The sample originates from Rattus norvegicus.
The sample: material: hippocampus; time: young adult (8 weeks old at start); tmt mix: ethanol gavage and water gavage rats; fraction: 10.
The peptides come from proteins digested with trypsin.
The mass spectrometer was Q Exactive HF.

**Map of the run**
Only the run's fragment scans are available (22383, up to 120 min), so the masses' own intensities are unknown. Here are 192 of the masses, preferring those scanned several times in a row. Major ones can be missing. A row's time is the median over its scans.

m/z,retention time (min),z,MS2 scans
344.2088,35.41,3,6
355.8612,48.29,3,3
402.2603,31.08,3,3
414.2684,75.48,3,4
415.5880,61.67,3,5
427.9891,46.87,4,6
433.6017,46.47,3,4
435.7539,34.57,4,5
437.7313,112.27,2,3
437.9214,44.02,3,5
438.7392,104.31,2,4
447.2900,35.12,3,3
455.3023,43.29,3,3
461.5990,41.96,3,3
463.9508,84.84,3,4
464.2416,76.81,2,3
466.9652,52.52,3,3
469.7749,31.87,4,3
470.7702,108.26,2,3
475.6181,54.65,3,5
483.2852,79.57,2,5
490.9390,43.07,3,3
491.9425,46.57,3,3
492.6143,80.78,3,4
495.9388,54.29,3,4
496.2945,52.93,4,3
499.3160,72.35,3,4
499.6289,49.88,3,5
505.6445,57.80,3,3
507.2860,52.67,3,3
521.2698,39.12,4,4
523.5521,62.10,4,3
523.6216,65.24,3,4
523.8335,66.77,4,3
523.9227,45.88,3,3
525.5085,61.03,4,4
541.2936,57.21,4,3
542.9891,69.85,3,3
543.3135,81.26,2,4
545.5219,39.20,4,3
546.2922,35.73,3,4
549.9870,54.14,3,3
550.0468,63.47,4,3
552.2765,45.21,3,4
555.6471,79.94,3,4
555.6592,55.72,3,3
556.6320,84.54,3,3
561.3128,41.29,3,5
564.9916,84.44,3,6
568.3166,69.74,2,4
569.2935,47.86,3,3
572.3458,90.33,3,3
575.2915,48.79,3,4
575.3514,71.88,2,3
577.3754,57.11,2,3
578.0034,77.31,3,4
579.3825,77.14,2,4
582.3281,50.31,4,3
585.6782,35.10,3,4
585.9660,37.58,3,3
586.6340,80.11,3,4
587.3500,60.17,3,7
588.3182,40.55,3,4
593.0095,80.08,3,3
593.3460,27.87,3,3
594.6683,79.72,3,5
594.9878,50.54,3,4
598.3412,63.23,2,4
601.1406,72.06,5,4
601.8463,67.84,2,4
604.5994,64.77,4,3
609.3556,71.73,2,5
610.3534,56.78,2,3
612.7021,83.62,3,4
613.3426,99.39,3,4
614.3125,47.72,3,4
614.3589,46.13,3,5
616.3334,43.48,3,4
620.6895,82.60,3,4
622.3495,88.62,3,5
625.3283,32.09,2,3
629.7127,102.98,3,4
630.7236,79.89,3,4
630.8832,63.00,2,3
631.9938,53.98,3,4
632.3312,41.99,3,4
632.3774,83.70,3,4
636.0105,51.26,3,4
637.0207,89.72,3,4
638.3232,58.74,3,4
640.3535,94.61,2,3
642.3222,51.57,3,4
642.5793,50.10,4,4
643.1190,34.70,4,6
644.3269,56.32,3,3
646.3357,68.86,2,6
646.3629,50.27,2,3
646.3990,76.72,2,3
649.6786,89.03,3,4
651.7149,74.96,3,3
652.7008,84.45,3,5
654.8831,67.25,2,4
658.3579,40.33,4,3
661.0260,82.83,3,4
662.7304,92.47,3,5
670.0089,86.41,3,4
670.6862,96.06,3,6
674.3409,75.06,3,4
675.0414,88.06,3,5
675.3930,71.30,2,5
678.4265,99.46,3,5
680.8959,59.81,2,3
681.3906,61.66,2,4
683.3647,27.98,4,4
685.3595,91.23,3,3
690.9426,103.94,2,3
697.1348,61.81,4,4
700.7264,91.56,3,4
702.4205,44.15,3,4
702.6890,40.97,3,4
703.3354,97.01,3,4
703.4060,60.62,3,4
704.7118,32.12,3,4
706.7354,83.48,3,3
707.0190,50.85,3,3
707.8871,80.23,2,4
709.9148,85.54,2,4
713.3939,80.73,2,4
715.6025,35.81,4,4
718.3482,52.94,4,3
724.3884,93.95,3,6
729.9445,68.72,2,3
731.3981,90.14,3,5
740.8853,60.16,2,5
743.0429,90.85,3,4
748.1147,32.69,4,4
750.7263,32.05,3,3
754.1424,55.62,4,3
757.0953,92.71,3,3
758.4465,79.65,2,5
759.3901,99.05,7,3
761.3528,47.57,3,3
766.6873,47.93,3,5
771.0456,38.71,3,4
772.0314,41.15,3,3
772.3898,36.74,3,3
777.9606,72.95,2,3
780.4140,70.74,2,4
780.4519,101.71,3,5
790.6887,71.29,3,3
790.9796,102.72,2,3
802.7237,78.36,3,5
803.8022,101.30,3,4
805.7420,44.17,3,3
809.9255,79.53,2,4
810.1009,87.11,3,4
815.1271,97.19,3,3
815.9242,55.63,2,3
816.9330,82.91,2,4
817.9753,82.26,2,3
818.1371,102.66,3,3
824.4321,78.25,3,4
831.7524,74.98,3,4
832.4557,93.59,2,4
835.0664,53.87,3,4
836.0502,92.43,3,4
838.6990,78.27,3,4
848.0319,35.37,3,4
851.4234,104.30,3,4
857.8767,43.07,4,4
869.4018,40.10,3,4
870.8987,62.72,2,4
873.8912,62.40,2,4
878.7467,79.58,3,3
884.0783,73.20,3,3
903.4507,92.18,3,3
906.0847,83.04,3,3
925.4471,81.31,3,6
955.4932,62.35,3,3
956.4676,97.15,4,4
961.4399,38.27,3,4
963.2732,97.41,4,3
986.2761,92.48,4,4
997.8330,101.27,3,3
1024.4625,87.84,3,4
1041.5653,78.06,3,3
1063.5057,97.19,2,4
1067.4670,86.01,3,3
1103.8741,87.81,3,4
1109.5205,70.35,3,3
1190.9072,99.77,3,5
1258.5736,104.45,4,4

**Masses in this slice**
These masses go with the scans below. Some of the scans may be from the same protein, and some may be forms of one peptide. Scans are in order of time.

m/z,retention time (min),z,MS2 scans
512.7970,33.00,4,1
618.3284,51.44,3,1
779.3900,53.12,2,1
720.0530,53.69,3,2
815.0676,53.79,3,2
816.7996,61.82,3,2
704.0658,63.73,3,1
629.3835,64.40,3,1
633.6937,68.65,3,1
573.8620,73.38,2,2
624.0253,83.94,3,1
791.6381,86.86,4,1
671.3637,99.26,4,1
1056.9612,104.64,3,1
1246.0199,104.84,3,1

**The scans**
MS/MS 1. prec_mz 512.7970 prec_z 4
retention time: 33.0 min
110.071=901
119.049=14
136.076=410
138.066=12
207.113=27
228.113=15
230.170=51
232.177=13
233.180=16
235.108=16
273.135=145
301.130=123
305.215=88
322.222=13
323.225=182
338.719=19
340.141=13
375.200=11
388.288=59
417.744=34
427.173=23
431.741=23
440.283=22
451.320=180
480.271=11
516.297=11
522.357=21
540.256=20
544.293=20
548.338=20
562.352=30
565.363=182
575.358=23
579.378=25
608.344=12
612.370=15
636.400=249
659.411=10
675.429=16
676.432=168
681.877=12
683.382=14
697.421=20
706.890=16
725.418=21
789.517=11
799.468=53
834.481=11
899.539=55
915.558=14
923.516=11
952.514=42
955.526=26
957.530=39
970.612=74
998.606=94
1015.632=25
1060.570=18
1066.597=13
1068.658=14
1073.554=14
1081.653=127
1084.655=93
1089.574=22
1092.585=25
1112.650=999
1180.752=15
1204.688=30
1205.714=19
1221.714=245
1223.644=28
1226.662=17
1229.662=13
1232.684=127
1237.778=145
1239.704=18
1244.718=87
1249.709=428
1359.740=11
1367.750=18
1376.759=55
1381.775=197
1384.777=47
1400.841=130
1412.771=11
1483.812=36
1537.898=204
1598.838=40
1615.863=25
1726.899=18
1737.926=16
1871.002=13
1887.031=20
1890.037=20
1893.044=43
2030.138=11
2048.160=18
Fragment assignments: 110.071 -> Imm-H | 136.076 -> Imm-Y | 207.113 -> internal YA-CO | 235.108 -> internal YA | 273.135 -> internal HY-CO | 301.130 -> internal HY | 305.215 -> whole tag | 451.320 -> y1 | 548.338 -> y2-NH3 | 565.363 -> y2 | 575.358 -> b2 | 636.400 -> y3 | 706.890 -> b9 2+ | 799.468 -> y4 | 899.539 -> b5 | 970.612 -> a6 | 998.606 -> b6 | 1084.655 -> a7 | 1112.650 -> b7 | 1221.714 -> a8 | 1232.684 -> b8-NH3 | 1249.709 -> b8 | 1359.740 -> y9-NH3 | 1376.759 -> y9 | 1384.777 -> a9 | 1412.771 -> b9 | 1483.812 -> b10 | 2048.160 -> prec
ID: (+304.21)-NRPINVNHYANK(+304.21)
ID confidence: 0.99

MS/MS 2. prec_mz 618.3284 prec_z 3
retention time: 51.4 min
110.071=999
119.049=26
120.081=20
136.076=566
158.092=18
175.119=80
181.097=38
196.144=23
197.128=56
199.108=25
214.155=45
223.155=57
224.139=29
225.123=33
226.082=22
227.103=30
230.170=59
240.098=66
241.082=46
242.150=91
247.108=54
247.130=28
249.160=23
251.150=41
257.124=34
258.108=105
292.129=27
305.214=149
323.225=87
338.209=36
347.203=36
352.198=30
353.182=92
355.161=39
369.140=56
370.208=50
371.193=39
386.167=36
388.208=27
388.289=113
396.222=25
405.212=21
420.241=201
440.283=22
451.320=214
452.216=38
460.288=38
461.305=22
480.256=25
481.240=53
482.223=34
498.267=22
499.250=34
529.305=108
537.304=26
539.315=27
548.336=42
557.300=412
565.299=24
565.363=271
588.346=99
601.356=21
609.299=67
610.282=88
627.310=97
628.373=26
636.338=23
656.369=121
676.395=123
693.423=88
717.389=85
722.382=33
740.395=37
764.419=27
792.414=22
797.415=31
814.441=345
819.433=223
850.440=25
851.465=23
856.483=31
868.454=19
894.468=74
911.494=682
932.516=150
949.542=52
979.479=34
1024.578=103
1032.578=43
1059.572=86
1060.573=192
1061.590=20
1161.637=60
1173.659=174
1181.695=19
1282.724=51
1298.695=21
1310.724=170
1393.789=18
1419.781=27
Fragment assignments: 136.076 -> Imm-Y | 214.155 -> a2 | 224.139 -> b2-H2O | 225.123 -> b2-NH3 | 242.150 -> b2 | 305.214 -> whole tag | 352.198 -> b3-H2O | 353.182 -> b3-NH3 | 370.208 -> b3 | 371.193 -> internal QEL | 386.167 -> internal QQE | 451.320 -> y1 | 480.256 -> b4-H2O | 481.240 -> b4-NH3 | 498.267 -> b4 | 499.250 -> internal LQQE | 548.336 -> y2-NH3 | 557.300 -> y6 2+ | 565.363 -> y2 | 609.299 -> b5-H2O | 610.282 -> b5-NH3 | 627.310 -> b5 | 676.395 -> y3-NH3 | 693.423 -> y3 | 722.382 -> b6-H2O | 740.395 -> b6 | 797.415 -> y10-H2O 2+ | 850.440 -> b7-H2O | 856.483 -> y4 | 868.454 -> b7 | 979.479 -> b8-H2O
ID: QLQQELQEYQNK(+304.21)
ID confidence: 0.99

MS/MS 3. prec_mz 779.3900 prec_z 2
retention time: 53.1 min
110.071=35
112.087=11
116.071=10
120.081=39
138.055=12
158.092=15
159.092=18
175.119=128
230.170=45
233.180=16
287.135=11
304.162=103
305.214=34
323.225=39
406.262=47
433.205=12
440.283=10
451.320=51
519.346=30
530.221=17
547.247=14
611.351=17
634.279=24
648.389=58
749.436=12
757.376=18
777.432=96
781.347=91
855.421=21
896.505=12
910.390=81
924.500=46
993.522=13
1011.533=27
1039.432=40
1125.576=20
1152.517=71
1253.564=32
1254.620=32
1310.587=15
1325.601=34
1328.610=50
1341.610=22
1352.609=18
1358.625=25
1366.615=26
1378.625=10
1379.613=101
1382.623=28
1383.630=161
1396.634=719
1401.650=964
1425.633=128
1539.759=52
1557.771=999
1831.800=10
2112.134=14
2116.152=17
Fragment assignments: 112.087 -> Imm-R-NH3 | 120.081 -> Imm-F | 158.092 -> y1-NH3 | 175.119 -> y1 | 287.135 -> y2-NH3 | 304.162 -> y2 | 305.214 -> whole tag | 406.262 -> b1 | 433.205 -> y3 | 519.346 -> b2 | 530.221 -> y4-NH3 | 547.247 -> y4 | 634.279 -> y5 | 648.389 -> b3 | 749.436 -> a4 | 777.432 -> b4 | 781.347 -> y6 | 896.505 -> a5 | 910.390 -> y7 | 924.500 -> b5 | 993.522 -> b6-H2O | 1011.533 -> b6 | 1039.432 -> y8 | 1125.576 -> b7 | 1152.517 -> y9 | 1254.620 -> b8 | 1557.771 -> prec
ID: (+304.21)-TLEEFSNEER
ID confidence: 0.99

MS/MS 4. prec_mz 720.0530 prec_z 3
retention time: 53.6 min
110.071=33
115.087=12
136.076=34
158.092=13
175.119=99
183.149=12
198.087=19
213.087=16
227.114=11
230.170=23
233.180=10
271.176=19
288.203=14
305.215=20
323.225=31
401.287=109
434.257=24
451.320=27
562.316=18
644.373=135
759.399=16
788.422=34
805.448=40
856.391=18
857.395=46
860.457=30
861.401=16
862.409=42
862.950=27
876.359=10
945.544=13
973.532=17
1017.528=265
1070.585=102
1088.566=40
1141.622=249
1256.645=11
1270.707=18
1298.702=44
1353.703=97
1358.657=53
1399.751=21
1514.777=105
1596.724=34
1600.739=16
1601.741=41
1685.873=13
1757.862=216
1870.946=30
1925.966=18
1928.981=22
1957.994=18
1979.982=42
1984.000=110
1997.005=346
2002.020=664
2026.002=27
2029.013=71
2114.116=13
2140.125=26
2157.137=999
Fragment assignments: 158.092 -> y1-NH3 | 175.119 -> y1 | 213.087 -> internal PD | 271.176 -> y2-NH3 | 288.203 -> y2 | 305.215 -> whole tag | 401.287 -> y3 | 434.257 -> b1 | 562.316 -> b2 | 644.373 -> y5 | 759.399 -> y6 | 788.422 -> b4-NH3 | 805.448 -> b4 | 862.950 -> y15 2+ | 973.532 -> y8 | 1017.528 -> b6 | 1070.585 -> y9 | 1088.566 -> b7 | 1141.622 -> y10 | 1256.645 -> y11 | 1270.707 -> a9 | 1298.702 -> b9 | 1353.703 -> y12 | 1399.751 -> b10 | 1514.777 -> b11 | 1757.862 -> b13 | 1870.946 -> b14
ID: (+304.21)-EQSRPDAPITDQDILR
ID confidence: 0.99

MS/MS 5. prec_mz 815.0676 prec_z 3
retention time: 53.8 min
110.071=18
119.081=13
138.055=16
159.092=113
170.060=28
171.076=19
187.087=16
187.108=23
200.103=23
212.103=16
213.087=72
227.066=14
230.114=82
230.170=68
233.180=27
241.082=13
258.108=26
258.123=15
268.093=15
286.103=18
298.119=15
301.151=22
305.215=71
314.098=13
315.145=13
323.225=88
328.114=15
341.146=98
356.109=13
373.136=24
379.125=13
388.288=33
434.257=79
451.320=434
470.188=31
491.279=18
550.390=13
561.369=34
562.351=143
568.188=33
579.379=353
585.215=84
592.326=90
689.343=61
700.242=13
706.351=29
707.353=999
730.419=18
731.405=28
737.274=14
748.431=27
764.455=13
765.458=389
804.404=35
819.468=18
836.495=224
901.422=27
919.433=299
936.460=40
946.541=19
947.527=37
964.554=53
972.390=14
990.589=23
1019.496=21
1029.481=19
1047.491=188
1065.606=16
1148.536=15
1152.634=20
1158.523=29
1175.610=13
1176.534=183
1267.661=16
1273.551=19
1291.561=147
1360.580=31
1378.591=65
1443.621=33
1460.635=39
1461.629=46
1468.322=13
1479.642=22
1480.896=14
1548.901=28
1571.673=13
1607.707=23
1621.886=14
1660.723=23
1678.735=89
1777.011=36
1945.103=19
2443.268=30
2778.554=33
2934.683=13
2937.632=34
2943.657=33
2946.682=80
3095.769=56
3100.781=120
Fragment assignments: 159.092 -> Imm-W | 200.103 -> internal QA | 212.103 -> internal TQ-H2O | 213.087 -> internal DP | 230.114 -> internal TQ | 258.108 -> internal QE | 258.123 -> internal AW | 301.151 -> internal TQA | 305.215 -> whole tag | 315.145 -> internal WQ | 328.114 -> internal DPD | 341.146 -> internal PDQ | 373.136 -> internal DQE | 434.257 -> b1 | 451.320 -> y1 | 470.188 -> internal PDQE | 491.279 -> b2 | 561.369 -> y2-H2O | 562.351 -> y2-NH3 | 579.379 -> y2 | 585.215 -> internal PDQED | 592.326 -> b3 | 689.343 -> b4-H2O | 707.353 -> b4 | 748.431 -> y3-NH3 | 765.458 -> y3 | 804.404 -> b5 | 819.468 -> y4-NH3 | 836.495 -> y4 | 901.422 -> b6-H2O | 919.433 -> b6 | 947.527 -> y5-NH3 | 964.554 -> y5 | 1019.496 -> a7 | 1029.481 -> b7-H2O | 1047.491 -> b7 | 1065.606 -> y6 | 1148.536 -> a8 | 1152.634 -> y7 | 1158.523 -> b8-H2O | 1176.534 -> b8 | 1267.661 -> y8 | 1273.551 -> b9-H2O | 1291.561 -> b9 | 1360.580 -> b10-H2O | 1378.591 -> b10 | 1461.629 -> b11-H2O | 1479.642 -> b11 | 1607.707 -> b12 | 1660.723 -> b13-H2O | 1678.735 -> b13
ID: (+304.21)-EGTDPDQEDSTQAWQK(+304.21)
ID confidence: 0.99

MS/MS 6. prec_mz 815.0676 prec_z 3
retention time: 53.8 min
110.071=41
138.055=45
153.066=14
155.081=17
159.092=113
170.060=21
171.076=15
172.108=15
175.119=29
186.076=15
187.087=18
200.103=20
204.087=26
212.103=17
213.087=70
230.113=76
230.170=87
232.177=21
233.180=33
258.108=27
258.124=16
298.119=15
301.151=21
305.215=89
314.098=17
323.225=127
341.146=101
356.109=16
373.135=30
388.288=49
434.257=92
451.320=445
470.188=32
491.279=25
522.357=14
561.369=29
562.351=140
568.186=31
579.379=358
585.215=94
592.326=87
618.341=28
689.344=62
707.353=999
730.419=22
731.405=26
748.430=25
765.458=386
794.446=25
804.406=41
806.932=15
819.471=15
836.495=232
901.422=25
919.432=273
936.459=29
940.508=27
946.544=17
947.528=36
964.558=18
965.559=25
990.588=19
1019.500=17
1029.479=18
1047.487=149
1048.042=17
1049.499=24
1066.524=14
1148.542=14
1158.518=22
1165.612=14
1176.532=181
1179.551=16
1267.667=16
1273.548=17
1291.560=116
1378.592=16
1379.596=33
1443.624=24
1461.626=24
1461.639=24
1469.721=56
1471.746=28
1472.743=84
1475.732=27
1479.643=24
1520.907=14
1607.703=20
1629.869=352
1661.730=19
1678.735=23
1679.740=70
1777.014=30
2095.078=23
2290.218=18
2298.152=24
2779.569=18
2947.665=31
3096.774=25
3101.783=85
Same precursor as scan 5 and at about the same time. The peaks in common include scan 5's b12, b13, y1, y2, y3, y4, y5 and y8.
Fragment assignments: 159.092 -> Imm-W | 172.108 -> internal QA-CO | 200.103 -> internal QA | 212.103 -> internal TQ-H2O | 213.087 -> internal DP | 230.113 -> internal TQ | 258.108 -> internal QE | 258.124 -> internal AW | 301.151 -> internal TQA | 305.215 -> whole tag | 341.146 -> internal PDQ | 373.135 -> internal DQE | 434.257 -> b1 | 451.320 -> y1 | 470.188 -> internal PDQE | 491.279 -> b2 | 561.369 -> y2-H2O | 562.351 -> y2-NH3 | 579.379 -> y2 | 585.215 -> internal PDQED | 592.326 -> b3 | 689.344 -> b4-H2O | 707.353 -> b4 | 748.430 -> y3-NH3 | 765.458 -> y3 | 804.406 -> b5 | 819.471 -> y4-NH3 | 836.495 -> y4 | 901.422 -> b6-H2O | 919.432 -> b6 | 947.528 -> y5-NH3 | 964.558 -> y5 | 1019.500 -> a7 | 1029.479 -> b7-H2O | 1047.487 -> b7 | 1148.542 -> a8 | 1158.518 -> b8-H2O | 1176.532 -> b8 | 1267.667 -> y8 | 1273.548 -> b9-H2O | 1291.560 -> b9 | 1378.592 -> b10 | 1461.626 -> b11-H2O | 1479.643 -> b11 | 1607.703 -> b12 | 1678.735 -> b13
ID: (+304.21)-EGTDPDQEDSTQAWQK(+304.21)
ID confidence: 0.99

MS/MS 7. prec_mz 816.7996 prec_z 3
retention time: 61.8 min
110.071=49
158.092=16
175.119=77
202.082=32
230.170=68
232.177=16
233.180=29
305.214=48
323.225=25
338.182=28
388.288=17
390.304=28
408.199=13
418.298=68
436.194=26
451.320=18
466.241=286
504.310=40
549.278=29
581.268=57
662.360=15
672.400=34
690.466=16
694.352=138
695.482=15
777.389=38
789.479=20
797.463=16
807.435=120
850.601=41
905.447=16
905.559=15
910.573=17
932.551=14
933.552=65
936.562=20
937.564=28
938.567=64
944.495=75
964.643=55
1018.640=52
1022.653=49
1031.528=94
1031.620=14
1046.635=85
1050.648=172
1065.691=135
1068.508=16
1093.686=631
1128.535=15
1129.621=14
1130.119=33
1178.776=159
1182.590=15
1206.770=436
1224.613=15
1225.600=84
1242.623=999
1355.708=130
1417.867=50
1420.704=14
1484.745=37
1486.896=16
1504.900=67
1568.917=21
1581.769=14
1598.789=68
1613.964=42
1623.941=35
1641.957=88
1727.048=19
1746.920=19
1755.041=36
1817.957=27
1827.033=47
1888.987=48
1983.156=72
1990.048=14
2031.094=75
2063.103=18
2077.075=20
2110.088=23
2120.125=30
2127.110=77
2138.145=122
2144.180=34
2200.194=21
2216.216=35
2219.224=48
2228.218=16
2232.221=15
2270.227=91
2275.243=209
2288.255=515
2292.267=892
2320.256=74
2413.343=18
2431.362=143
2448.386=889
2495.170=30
Fragment assignments: 110.071 -> Imm-H | 158.092 -> y1-NH3 | 175.119 -> y1 | 202.082 -> internal NS | 305.214 -> whole tag | 338.182 -> y2 | 390.304 -> a1 | 418.298 -> b1 | 436.194 -> internal PNSH | 466.241 -> y3 | 549.278 -> internal PNSHI | 581.268 -> y4 | 662.360 -> internal PNSHIL | 694.352 -> y5 | 789.479 -> internal K(+304.21)NEI | 807.435 -> y6 | 850.601 -> b2 | 944.495 -> y7 | 964.643 -> b3 | 1031.528 -> y8 | 1065.691 -> a4 | 1093.686 -> b4 | 1128.535 -> y9-NH3 | 1178.776 -> a5 | 1206.770 -> b5 | 1224.613 -> y10-H2O | 1225.600 -> y10-NH3 | 1242.623 -> y10 | 1355.708 -> y11 | 1417.867 -> b7 | 1484.745 -> y12 | 1486.896 -> b8-H2O | 1504.900 -> b8 | 1581.769 -> y13-NH3 | 1598.789 -> y13 | 1613.964 -> a9 | 1623.941 -> b9-H2O | 1641.957 -> b9 | 1727.048 -> a10 | 1755.041 -> b10 | 1983.156 -> b12 | 2031.094 -> y14 | 2448.386 -> prec
ID: (+304.21)-LK(+304.21)NEIPNSHILDQYR
ID confidence: 0.99

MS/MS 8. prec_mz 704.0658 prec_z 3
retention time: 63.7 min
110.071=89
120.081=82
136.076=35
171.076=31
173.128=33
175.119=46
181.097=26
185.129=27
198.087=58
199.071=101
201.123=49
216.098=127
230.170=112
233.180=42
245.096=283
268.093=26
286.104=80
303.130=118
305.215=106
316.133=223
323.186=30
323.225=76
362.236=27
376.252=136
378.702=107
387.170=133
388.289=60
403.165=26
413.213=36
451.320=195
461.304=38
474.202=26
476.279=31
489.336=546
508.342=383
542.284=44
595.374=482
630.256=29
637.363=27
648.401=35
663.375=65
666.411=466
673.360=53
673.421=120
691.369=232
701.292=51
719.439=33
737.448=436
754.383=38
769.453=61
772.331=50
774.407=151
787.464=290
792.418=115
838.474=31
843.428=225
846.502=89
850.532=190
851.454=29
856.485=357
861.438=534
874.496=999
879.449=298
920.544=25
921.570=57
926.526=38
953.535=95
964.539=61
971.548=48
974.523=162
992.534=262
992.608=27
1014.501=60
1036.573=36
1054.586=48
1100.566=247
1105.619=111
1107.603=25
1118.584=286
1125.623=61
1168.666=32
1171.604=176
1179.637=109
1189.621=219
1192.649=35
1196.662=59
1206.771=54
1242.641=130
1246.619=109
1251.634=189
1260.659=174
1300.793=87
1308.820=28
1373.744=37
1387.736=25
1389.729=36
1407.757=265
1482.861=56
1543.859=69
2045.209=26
Fragment assignments: 185.129 -> internal AL | 198.087 -> internal ASG-H2O | 216.098 -> internal ASG | 245.096 -> internal PM(+15.99) | 305.215 -> whole tag | 316.133 -> internal PM(+15.99)A | 376.252 -> b1 | 387.170 -> internal PM(+15.99)AA | 403.165 -> internal SPM(+15.99)A | 451.320 -> y1 | 489.336 -> b2 | 508.342 -> y2 | 595.374 -> y3 | 630.256 -> internal PSNSPM(+15.99) | 648.401 -> y4-H2O | 666.411 -> y4 | 673.421 -> b4 | 719.439 -> y5-H2O | 737.448 -> y5 | 769.453 -> b5-H2O | 787.464 -> b5 | 846.502 -> a6 | 850.532 -> y6 | 856.485 -> b6-H2O | 874.496 -> b6 | 921.570 -> y7 | 953.535 -> b7-H2O | 971.548 -> b7 | 992.608 -> y8 | 1054.586 -> b8-CH4SO | 1100.566 -> b8-H2O | 1118.584 -> b8 | 1125.623 -> b9-CH4SO | 1171.604 -> b9-H2O | 1189.621 -> b9 | 1196.662 -> b10-CH4SO | 1242.641 -> b10-H2O | 1260.659 -> b10 | 1373.744 -> b11
ID: (+304.21)-ALPSNSPM(+15.99)AALAASGK(+304.21)
ID confidence: 0.99

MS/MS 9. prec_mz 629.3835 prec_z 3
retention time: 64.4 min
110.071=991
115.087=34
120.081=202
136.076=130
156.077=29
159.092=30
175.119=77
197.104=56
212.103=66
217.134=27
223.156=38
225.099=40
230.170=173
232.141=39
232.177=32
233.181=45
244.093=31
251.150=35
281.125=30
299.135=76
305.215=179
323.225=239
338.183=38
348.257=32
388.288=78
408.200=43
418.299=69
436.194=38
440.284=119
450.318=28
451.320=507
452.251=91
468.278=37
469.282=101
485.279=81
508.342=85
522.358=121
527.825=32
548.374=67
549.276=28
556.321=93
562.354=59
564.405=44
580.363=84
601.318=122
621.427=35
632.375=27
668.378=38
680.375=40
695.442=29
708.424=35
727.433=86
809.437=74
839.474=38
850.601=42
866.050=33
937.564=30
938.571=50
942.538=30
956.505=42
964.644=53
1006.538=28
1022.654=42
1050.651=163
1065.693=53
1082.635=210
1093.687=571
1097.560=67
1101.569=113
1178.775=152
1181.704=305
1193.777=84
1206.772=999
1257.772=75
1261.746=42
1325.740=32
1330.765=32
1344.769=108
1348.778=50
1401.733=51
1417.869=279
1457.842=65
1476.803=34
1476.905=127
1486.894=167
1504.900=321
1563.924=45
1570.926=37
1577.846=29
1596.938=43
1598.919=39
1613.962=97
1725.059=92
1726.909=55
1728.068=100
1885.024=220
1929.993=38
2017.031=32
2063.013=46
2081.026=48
Relative to scan 7, this peptide measures about 562.25 Da lighter. Shared peaks include that scan's b1, b2, b3, b4, b5, b7 and b8. Moved by the same mass: that scan's y8 to 469.282 (y4 here), y10 to 680.375 (y6 here).
Fragment assignments: 110.071 -> Imm-H | 281.125 -> internal PNS-H2O | 299.135 -> internal PNS | 305.215 -> whole tag | 338.183 -> internal SHI | 418.299 -> b1 | 436.194 -> internal PNSH | 469.282 -> y4 | 549.276 -> internal PNSHI | 680.375 -> y6 | 850.601 -> b2 | 964.644 -> b3 | 1065.693 -> a4 | 1093.687 -> b4 | 1178.775 -> a5 | 1206.772 -> b5 | 1417.869 -> b7 | 1476.905 -> a8 | 1486.894 -> b8-H2O | 1504.900 -> b8
ID: (+304.21)-LK(+304.21)NEIPNSHIL
ID confidence: 0.99

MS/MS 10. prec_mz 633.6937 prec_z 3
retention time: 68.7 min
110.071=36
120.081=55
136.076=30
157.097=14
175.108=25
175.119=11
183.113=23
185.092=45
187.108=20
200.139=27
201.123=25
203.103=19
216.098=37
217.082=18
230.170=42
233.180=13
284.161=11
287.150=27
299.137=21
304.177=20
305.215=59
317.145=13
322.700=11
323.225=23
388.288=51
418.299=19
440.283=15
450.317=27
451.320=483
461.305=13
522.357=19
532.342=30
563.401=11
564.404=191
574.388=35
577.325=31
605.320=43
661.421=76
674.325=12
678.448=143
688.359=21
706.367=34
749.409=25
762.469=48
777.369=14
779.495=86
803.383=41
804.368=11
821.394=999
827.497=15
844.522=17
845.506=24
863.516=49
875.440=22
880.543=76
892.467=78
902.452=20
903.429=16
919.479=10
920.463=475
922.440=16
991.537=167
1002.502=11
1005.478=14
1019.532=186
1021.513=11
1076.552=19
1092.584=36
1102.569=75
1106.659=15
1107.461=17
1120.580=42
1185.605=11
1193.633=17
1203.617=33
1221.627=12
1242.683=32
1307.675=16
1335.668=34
Fragment assignments: 120.081 -> Imm-F | 175.108 -> internal TT-CO | 183.113 -> internal VT-H2O | 185.092 -> internal TT-H2O | 201.123 -> internal VT | 203.103 -> internal TT | 216.098 -> internal TN | 217.082 -> internal TD | 287.150 -> b2-NH3 | 299.137 -> internal TTN-H2O | 304.177 -> b2 | 305.215 -> whole tag | 317.145 -> internal TTN | 451.320 -> y1 | 564.404 -> y2 | 577.325 -> a5 | 605.320 -> b5 | 661.421 -> y3-NH3 | 678.448 -> y3 | 688.359 -> b6-H2O | 706.367 -> b6 | 762.469 -> y4-NH3 | 779.495 -> y4 | 803.383 -> b7-H2O | 804.368 -> b7-NH3 | 821.394 -> b7 | 863.516 -> y5-NH3 | 880.543 -> y5 | 892.467 -> a8 | 902.452 -> b8-H2O | 903.429 -> b8-NH3 | 920.463 -> b8 | 991.537 -> a9 | 1002.502 -> b9-NH3 | 1019.532 -> b9 | 1092.584 -> a10 | 1102.569 -> b10-H2O | 1120.580 -> b10 | 1193.633 -> a11 | 1203.617 -> b11-H2O | 1221.627 -> b11 | 1307.675 -> a12 | 1335.668 -> b12
ID: FRGPFTDVVTTNLK(+304.21)
ID confidence: 0.99

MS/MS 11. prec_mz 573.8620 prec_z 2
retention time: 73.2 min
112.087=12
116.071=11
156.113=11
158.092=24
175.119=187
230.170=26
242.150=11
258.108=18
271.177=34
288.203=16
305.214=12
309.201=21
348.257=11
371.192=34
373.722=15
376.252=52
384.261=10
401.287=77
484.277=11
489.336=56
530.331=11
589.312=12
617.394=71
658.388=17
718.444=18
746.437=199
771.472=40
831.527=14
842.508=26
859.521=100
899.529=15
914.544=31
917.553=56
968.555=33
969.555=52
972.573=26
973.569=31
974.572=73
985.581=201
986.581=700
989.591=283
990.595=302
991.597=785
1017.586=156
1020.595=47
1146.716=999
Fragment assignments: 112.087 -> Imm-R-NH3 | 158.092 -> y1-NH3 | 175.119 -> y1 | 271.177 -> y2-NH3 | 288.203 -> y2 | 305.214 -> whole tag | 348.257 -> a1 | 376.252 -> b1 | 384.261 -> y3-NH3 | 401.287 -> y3 | 489.336 -> b2 | 530.331 -> y4 | 617.394 -> b3 | 658.388 -> y5 | 718.444 -> a4 | 746.437 -> b4 | 771.472 -> y6 | 831.527 -> a5 | 859.521 -> b5 | 1146.716 -> prec
ID: (+304.21)-ALQELLR
ID confidence: 0.60
Other candidates: (+304.21)-ALQEIIR (0.35)
These differ only by I and L, which have the same mass.

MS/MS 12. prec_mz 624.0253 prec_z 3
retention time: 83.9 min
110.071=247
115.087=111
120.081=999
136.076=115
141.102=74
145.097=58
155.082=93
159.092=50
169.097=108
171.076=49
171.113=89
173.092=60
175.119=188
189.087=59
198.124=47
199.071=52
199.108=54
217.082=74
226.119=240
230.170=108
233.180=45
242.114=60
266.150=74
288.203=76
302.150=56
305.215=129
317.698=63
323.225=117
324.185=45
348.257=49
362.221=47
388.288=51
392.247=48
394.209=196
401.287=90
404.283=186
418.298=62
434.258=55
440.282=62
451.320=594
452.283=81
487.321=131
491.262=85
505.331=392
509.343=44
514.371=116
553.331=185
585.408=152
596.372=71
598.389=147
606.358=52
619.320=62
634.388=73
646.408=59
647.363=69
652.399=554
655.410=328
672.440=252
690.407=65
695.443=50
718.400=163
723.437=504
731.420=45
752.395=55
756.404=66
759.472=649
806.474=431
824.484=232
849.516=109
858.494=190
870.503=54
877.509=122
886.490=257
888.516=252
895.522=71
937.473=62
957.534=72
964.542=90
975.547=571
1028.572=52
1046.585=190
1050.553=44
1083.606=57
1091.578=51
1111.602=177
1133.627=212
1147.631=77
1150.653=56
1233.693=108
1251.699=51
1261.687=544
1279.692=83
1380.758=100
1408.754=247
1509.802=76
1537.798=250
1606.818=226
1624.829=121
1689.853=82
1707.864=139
Fragment assignments: 120.081 -> Imm-F | 145.097 -> internal AT-CO | 155.082 -> internal AT-H2O | 173.092 -> internal AT | 175.119 -> y1 | 189.087 -> internal SE-CO | 199.071 -> internal SE-H2O | 217.082 -> internal SE | 288.203 -> y2 | 305.215 -> whole tag | 401.287 -> y3 | 404.283 -> b1 | 487.321 -> b2-H2O | 505.331 -> b2 | 514.371 -> y4 | 585.408 -> y5 | 634.388 -> b3-H2O | 652.399 -> b3 | 655.410 -> y6-NH3 | 672.440 -> y6 | 695.443 -> a4 | 723.437 -> b4 | 759.472 -> y7 | 806.474 -> b5-H2O | 824.484 -> b5 | 870.503 -> y8-H2O | 877.509 -> b6-H2O | 888.516 -> y8 | 895.522 -> b6 | 957.534 -> y9-H2O | 964.542 -> b7-H2O | 975.547 -> y9 | 1028.572 -> y10-H2O | 1046.585 -> y10 | 1083.606 -> a8 | 1111.602 -> b8 | 1147.631 -> y11
ID: (+304.21)-VTFATASESSALLIR
ID confidence: 0.99

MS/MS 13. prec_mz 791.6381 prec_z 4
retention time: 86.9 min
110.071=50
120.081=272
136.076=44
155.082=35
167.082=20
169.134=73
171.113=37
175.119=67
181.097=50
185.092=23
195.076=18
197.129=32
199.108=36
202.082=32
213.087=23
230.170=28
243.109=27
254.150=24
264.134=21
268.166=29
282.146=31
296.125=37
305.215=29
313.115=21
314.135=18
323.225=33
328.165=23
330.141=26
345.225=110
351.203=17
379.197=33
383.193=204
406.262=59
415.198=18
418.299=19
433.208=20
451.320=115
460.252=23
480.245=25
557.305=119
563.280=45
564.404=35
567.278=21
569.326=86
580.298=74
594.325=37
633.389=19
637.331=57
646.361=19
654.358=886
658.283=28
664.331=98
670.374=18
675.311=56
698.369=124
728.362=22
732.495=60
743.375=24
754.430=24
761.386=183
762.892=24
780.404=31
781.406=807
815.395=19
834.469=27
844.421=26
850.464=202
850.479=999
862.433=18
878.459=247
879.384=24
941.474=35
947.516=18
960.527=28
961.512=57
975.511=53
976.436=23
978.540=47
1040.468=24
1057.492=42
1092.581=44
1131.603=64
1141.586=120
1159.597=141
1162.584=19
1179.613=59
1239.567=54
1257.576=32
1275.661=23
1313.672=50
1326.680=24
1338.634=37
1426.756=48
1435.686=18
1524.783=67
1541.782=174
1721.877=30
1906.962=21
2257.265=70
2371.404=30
Fragment assignments: 120.081 -> Imm-F | 136.076 -> Imm-Y | 155.082 -> internal PG | 167.082 -> internal PS-H2O | 169.134 -> internal PV-CO | 171.113 -> internal GL | 175.119 -> y1 | 181.097 -> internal PT-H2O | 185.092 -> internal PS | 197.129 -> internal PV | 199.108 -> internal PT | 202.082 -> internal SN | 213.087 -> internal DP | 243.109 -> internal NQ | 264.134 -> internal PPS-H2O | 268.166 -> internal PGL | 282.146 -> internal PPS | 296.125 -> internal DPT-H2O | 305.215 -> whole tag | 314.135 -> internal DPT | 330.141 -> internal SNQ | 345.225 -> y3 | 379.197 -> internal PPPS | 383.193 -> internal PGLD | 406.262 -> b1 | 433.208 -> internal PTFS | 460.252 -> y4 | 480.245 -> internal PGLDP | 557.305 -> y5 | 567.278 -> internal PSPGLD | 569.326 -> b2 | 637.331 -> y6-NH3 | 654.358 -> y6 | 670.374 -> a3 | 675.311 -> internal PTFSNQ | 698.369 -> b3 | 762.892 -> y14 2+ | 781.406 -> b4-H3PO4 | 850.479 -> y8 | 878.459 -> b5-H3PO4 | 879.384 -> b4 | 960.527 -> y9-H2O | 961.512 -> y9-NH3 | 975.511 -> b6-H3PO4 | 976.436 -> b5 | 978.540 -> y9 | 1092.581 -> y10 | 1159.597 -> b8-H3PO4 | 1162.584 -> y11-NH3 | 1179.613 -> y11 | 1239.567 -> b8-H2O | 1257.576 -> b8 | 1313.672 -> b10-H3PO4 | 1326.680 -> y12 | 1426.756 -> b11-H3PO4 | 1524.783 -> y14 | 1541.782 -> b12-H3PO4 | 1906.962 -> y18
ID: (+304.21)-TYET(+79.97)PPPSPGLDPTFSNQPVPPDAVR
ID confidence: 0.99

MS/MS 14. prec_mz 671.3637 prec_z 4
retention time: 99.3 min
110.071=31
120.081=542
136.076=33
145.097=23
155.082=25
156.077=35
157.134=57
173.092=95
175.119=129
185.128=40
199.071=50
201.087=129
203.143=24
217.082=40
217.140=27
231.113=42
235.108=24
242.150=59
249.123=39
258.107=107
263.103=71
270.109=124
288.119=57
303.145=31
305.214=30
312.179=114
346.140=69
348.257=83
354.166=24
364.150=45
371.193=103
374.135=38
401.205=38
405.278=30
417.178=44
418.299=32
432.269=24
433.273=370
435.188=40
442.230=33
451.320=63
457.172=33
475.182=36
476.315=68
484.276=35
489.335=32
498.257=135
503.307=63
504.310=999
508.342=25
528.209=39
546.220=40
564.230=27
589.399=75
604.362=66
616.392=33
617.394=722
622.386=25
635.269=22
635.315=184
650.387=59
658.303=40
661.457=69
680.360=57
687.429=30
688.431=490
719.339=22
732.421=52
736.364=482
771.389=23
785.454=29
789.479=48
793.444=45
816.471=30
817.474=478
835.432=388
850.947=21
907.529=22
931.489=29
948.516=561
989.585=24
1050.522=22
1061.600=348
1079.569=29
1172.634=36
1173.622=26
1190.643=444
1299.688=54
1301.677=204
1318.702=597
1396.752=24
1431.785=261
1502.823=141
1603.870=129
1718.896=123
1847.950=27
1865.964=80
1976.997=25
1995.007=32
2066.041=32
Fragment assignments: 110.071 -> Imm-H | 120.081 -> Imm-F | 145.097 -> internal TA-CO | 155.082 -> internal TA-H2O | 157.134 -> internal AL-CO | 173.092 -> internal TA | 175.119 -> y1 | 185.128 -> internal AL | 199.071 -> internal DT-H2O | 201.087 -> internal AE | 217.082 -> internal DT | 235.108 -> internal FD-CO | 242.150 -> internal IQ | 258.107 -> internal QE | 263.103 -> internal FD | 270.109 -> internal DTA-H2O | 288.119 -> internal DTA | 305.214 -> whole tag | 312.179 -> y2 | 346.140 -> internal FDT-H2O | 364.150 -> internal FDT | 371.193 -> internal IQE | 401.205 -> internal DTAI | 405.278 -> a1 | 433.273 -> b1 | 435.188 -> internal FDTA | 442.230 -> internal AIQE | 476.315 -> a2 | 484.276 -> internal IQEI | 498.257 -> y3 | 504.310 -> b2 | 589.399 -> a3 | 617.394 -> b3 | 635.315 -> y4 | 688.431 -> b4 | 719.339 -> y5-NH3 | 736.364 -> y5 | 789.479 -> a5 | 817.474 -> b5 | 835.432 -> y6 | 850.947 -> y14-H2O 2+ | 931.489 -> y7-NH3 | 948.516 -> y7 | 1061.600 -> y8 | 1079.569 -> b7 | 1172.634 -> y9-H2O | 1173.622 -> y9-NH3 | 1190.643 -> y9 | 1301.677 -> y10-NH3 | 1318.702 -> y10 | 1431.785 -> y11 | 1502.823 -> y12 | 1603.870 -> y13 | 1718.896 -> y14 | 1847.950 -> y15-H2O | 1865.964 -> y15 | 1976.997 -> y16-H2O | 1995.007 -> y16 | 2066.041 -> y17
ID: (+304.21)-QALAEFDTAIQEILVTHWHR
ID confidence: 0.99

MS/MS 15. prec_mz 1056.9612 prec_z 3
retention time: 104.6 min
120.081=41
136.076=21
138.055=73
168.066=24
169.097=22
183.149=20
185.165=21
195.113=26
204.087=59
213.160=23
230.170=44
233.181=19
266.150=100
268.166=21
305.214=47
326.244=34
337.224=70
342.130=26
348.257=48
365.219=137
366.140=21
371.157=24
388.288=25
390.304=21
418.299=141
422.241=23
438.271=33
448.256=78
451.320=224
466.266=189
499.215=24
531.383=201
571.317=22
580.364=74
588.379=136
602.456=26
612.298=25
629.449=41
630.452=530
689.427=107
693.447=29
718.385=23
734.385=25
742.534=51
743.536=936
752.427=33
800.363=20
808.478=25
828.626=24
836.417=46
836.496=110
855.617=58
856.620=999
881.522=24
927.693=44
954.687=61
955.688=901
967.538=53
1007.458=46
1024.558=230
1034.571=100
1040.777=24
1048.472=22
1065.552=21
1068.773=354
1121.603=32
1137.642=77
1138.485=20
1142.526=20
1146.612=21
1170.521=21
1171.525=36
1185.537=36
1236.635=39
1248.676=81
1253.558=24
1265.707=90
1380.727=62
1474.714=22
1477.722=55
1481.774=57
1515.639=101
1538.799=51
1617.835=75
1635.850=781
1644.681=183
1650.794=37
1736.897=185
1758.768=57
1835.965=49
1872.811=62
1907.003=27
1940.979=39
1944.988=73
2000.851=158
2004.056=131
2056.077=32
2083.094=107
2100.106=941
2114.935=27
Fragment assignments: 120.081 -> Imm-F | 169.097 -> internal PA | 185.165 -> internal LV-CO | 195.113 -> internal PP | 213.160 -> internal LV | 266.150 -> internal PPA | 268.166 -> internal PAV | 305.214 -> whole tag | 326.244 -> internal LVI | 365.219 -> internal PPAV | 371.157 -> internal PGTD | 390.304 -> a1 | 418.299 -> b1 | 451.320 -> y1 | 466.266 -> internal PPAVT | 499.215 -> internal PGTDQ | 531.383 -> b2 | 588.379 -> y2 | 602.456 -> a3 | 612.298 -> internal PGTDQL | 630.452 -> b3 | 689.427 -> y3 | 743.536 -> b4 | 828.626 -> a5 | 836.496 -> y4 | 856.620 -> b5 | 927.693 -> a6 | 955.688 -> b6 | 967.538 -> y5 | 1024.558 -> y6 | 1040.777 -> a7 | 1068.773 -> b7 | 1137.642 -> y7 | 1248.676 -> y8-NH3 | 1265.707 -> y8 | 1380.727 -> y9 | 1481.774 -> y10 | 1538.799 -> y11 | 1617.835 -> y12-H2O | 1635.850 -> y12 | 1736.897 -> y13 | 1835.965 -> y14 | 1907.003 -> y15 | 2004.056 -> y16 | 2083.094 -> y17-H2O
ID: (+304.21)-LLVILVIPPAVTPGTDQLGMFTHK(+304.21)
ID confidence: 0.99

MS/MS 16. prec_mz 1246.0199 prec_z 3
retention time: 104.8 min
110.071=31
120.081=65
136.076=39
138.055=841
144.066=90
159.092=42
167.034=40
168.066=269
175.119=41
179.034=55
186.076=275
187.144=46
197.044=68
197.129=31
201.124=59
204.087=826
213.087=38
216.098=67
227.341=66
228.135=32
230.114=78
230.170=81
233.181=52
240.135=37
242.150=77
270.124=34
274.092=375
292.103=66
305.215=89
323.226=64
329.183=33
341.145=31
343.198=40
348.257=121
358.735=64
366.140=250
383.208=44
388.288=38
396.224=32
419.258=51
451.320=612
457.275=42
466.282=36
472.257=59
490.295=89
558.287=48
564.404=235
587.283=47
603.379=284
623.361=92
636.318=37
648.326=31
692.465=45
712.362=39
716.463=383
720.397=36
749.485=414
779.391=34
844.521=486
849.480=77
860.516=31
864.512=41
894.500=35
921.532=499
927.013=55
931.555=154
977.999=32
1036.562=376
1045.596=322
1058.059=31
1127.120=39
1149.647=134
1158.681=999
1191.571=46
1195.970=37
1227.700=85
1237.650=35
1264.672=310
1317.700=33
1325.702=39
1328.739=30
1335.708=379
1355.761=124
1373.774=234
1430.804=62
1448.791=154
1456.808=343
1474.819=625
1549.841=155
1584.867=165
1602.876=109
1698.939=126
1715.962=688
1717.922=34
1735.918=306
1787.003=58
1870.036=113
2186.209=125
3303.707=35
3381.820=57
Fragment assignments: 159.092 -> Imm-W | 201.124 -> internal LS | 216.098 -> internal QS | 228.135 -> internal NL | 230.114 -> internal QT | 242.150 -> internal LQ | 305.215 -> whole tag | 329.183 -> internal LQS | 343.198 -> internal TQL | 419.258 -> b1 | 451.320 -> y1 | 472.257 -> internal ATIW | 490.295 -> b2 | 564.404 -> y2 | 603.379 -> b3 | 692.465 -> y3 | 716.463 -> b4 | 749.485 -> y4 | 844.521 -> b5 | 864.512 -> y5 | 921.532 -> y6 | 931.555 -> b6 | 1036.562 -> y7 | 1045.596 -> b7 | 1149.647 -> y8 | 1158.681 -> b8 | 1227.700 -> b9-H2O | 1237.650 -> y20-NH3 2+ | 1264.672 -> y9 | 1317.700 -> y10-H2O | 1335.708 -> y10 | 1355.761 -> b10-H2O | 1373.774 -> b10 | 1448.791 -> y11 | 1456.808 -> b11-H2O | 1474.819 -> b11 | 1549.841 -> y12 | 1584.867 -> b12-H2O | 1602.876 -> b12 | 1698.939 -> b13-NH3 | 1715.962 -> b13 | 1717.922 -> y13-H2O | 1735.918 -> y13 | 1787.003 -> b14 | 1870.036 -> b15-H2O
ID: (+304.21)-NALLQSNLSQTQLATIWTLADIDGDGQLK(+304.21)
ID confidence: 0.99

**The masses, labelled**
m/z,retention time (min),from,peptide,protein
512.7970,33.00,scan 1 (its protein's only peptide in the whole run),(+304.21)-NRPINVNHYANK(+304.21),Ninj1 (rests on one peptide)
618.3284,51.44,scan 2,QLQQELQEYQNK(+304.21),Itsn2
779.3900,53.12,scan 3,(+304.21)-TLEEFSNEER,Herc1
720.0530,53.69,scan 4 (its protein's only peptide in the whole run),(+304.21)-EQSRPDAPITDQDILR,Zc3h12b (rests on one peptide)
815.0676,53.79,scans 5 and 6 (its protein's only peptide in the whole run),(+304.21)-EGTDPDQEDSTQAWQK(+304.21),Carmil3 (rests on one peptide)
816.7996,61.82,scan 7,(+304.21)-LK(+304.21)NEIPNSHILDQYR,Cbs
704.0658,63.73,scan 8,(+304.21)-ALPSNSPM(+15.99)AALAASGK(+304.21),Vapb
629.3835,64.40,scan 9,(+304.21)-LK(+304.21)NEIPNSHIL,Cbs
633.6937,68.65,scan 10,FRGPFTDVVTTNLK(+304.21),Vapb
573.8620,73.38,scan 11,(+304.21)-ALQELLR (I or L uncertain),Mpp2
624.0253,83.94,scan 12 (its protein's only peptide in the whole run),(+304.21)-VTFATASESSALLIR,Pxk (rests on one peptide)
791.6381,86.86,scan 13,(+304.21)-TYET(+79.97)PPPSPGLDPTFSNQPVPPDAVR,Mpp2
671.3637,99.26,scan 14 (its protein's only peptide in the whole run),(+304.21)-QALAEFDTAIQEILVTHWHR,Lactb2 (rests on one peptide)
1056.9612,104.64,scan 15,(+304.21)-LLVILVIPPAVTPGTDQLGMFTHK(+304.21),Chid1
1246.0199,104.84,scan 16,(+304.21)-NALLQSNLSQTQLATIWTLADIDGDGQLK(+304.21),Itsn2

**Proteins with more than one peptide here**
- Scans 2 and 16: 2 peptides of Intersectin 2 (Itsn2, A0A8I6A8K6). These scans cover residues 271-299 and 573-584 of its 1716 residues.
- Scans 7 and 9: 2 peptides of Cystathionine beta-synthase (Cbs, P32232). These scans cover residues 207-221 of its 561 residues.
- Scans 8 and 10: 2 peptides of Vesicle-associated membrane protein-associated protein B (Vapb, Q9Z269). These scans cover residues 18-31 and 201-216 of its 243 residues.
- Scans 11 and 13: 2 peptides of MAGUK p55 subfamily member 2 (Mpp2, D3ZAA9). These scans cover residues 114-139 and 199-205 of its 552 residues.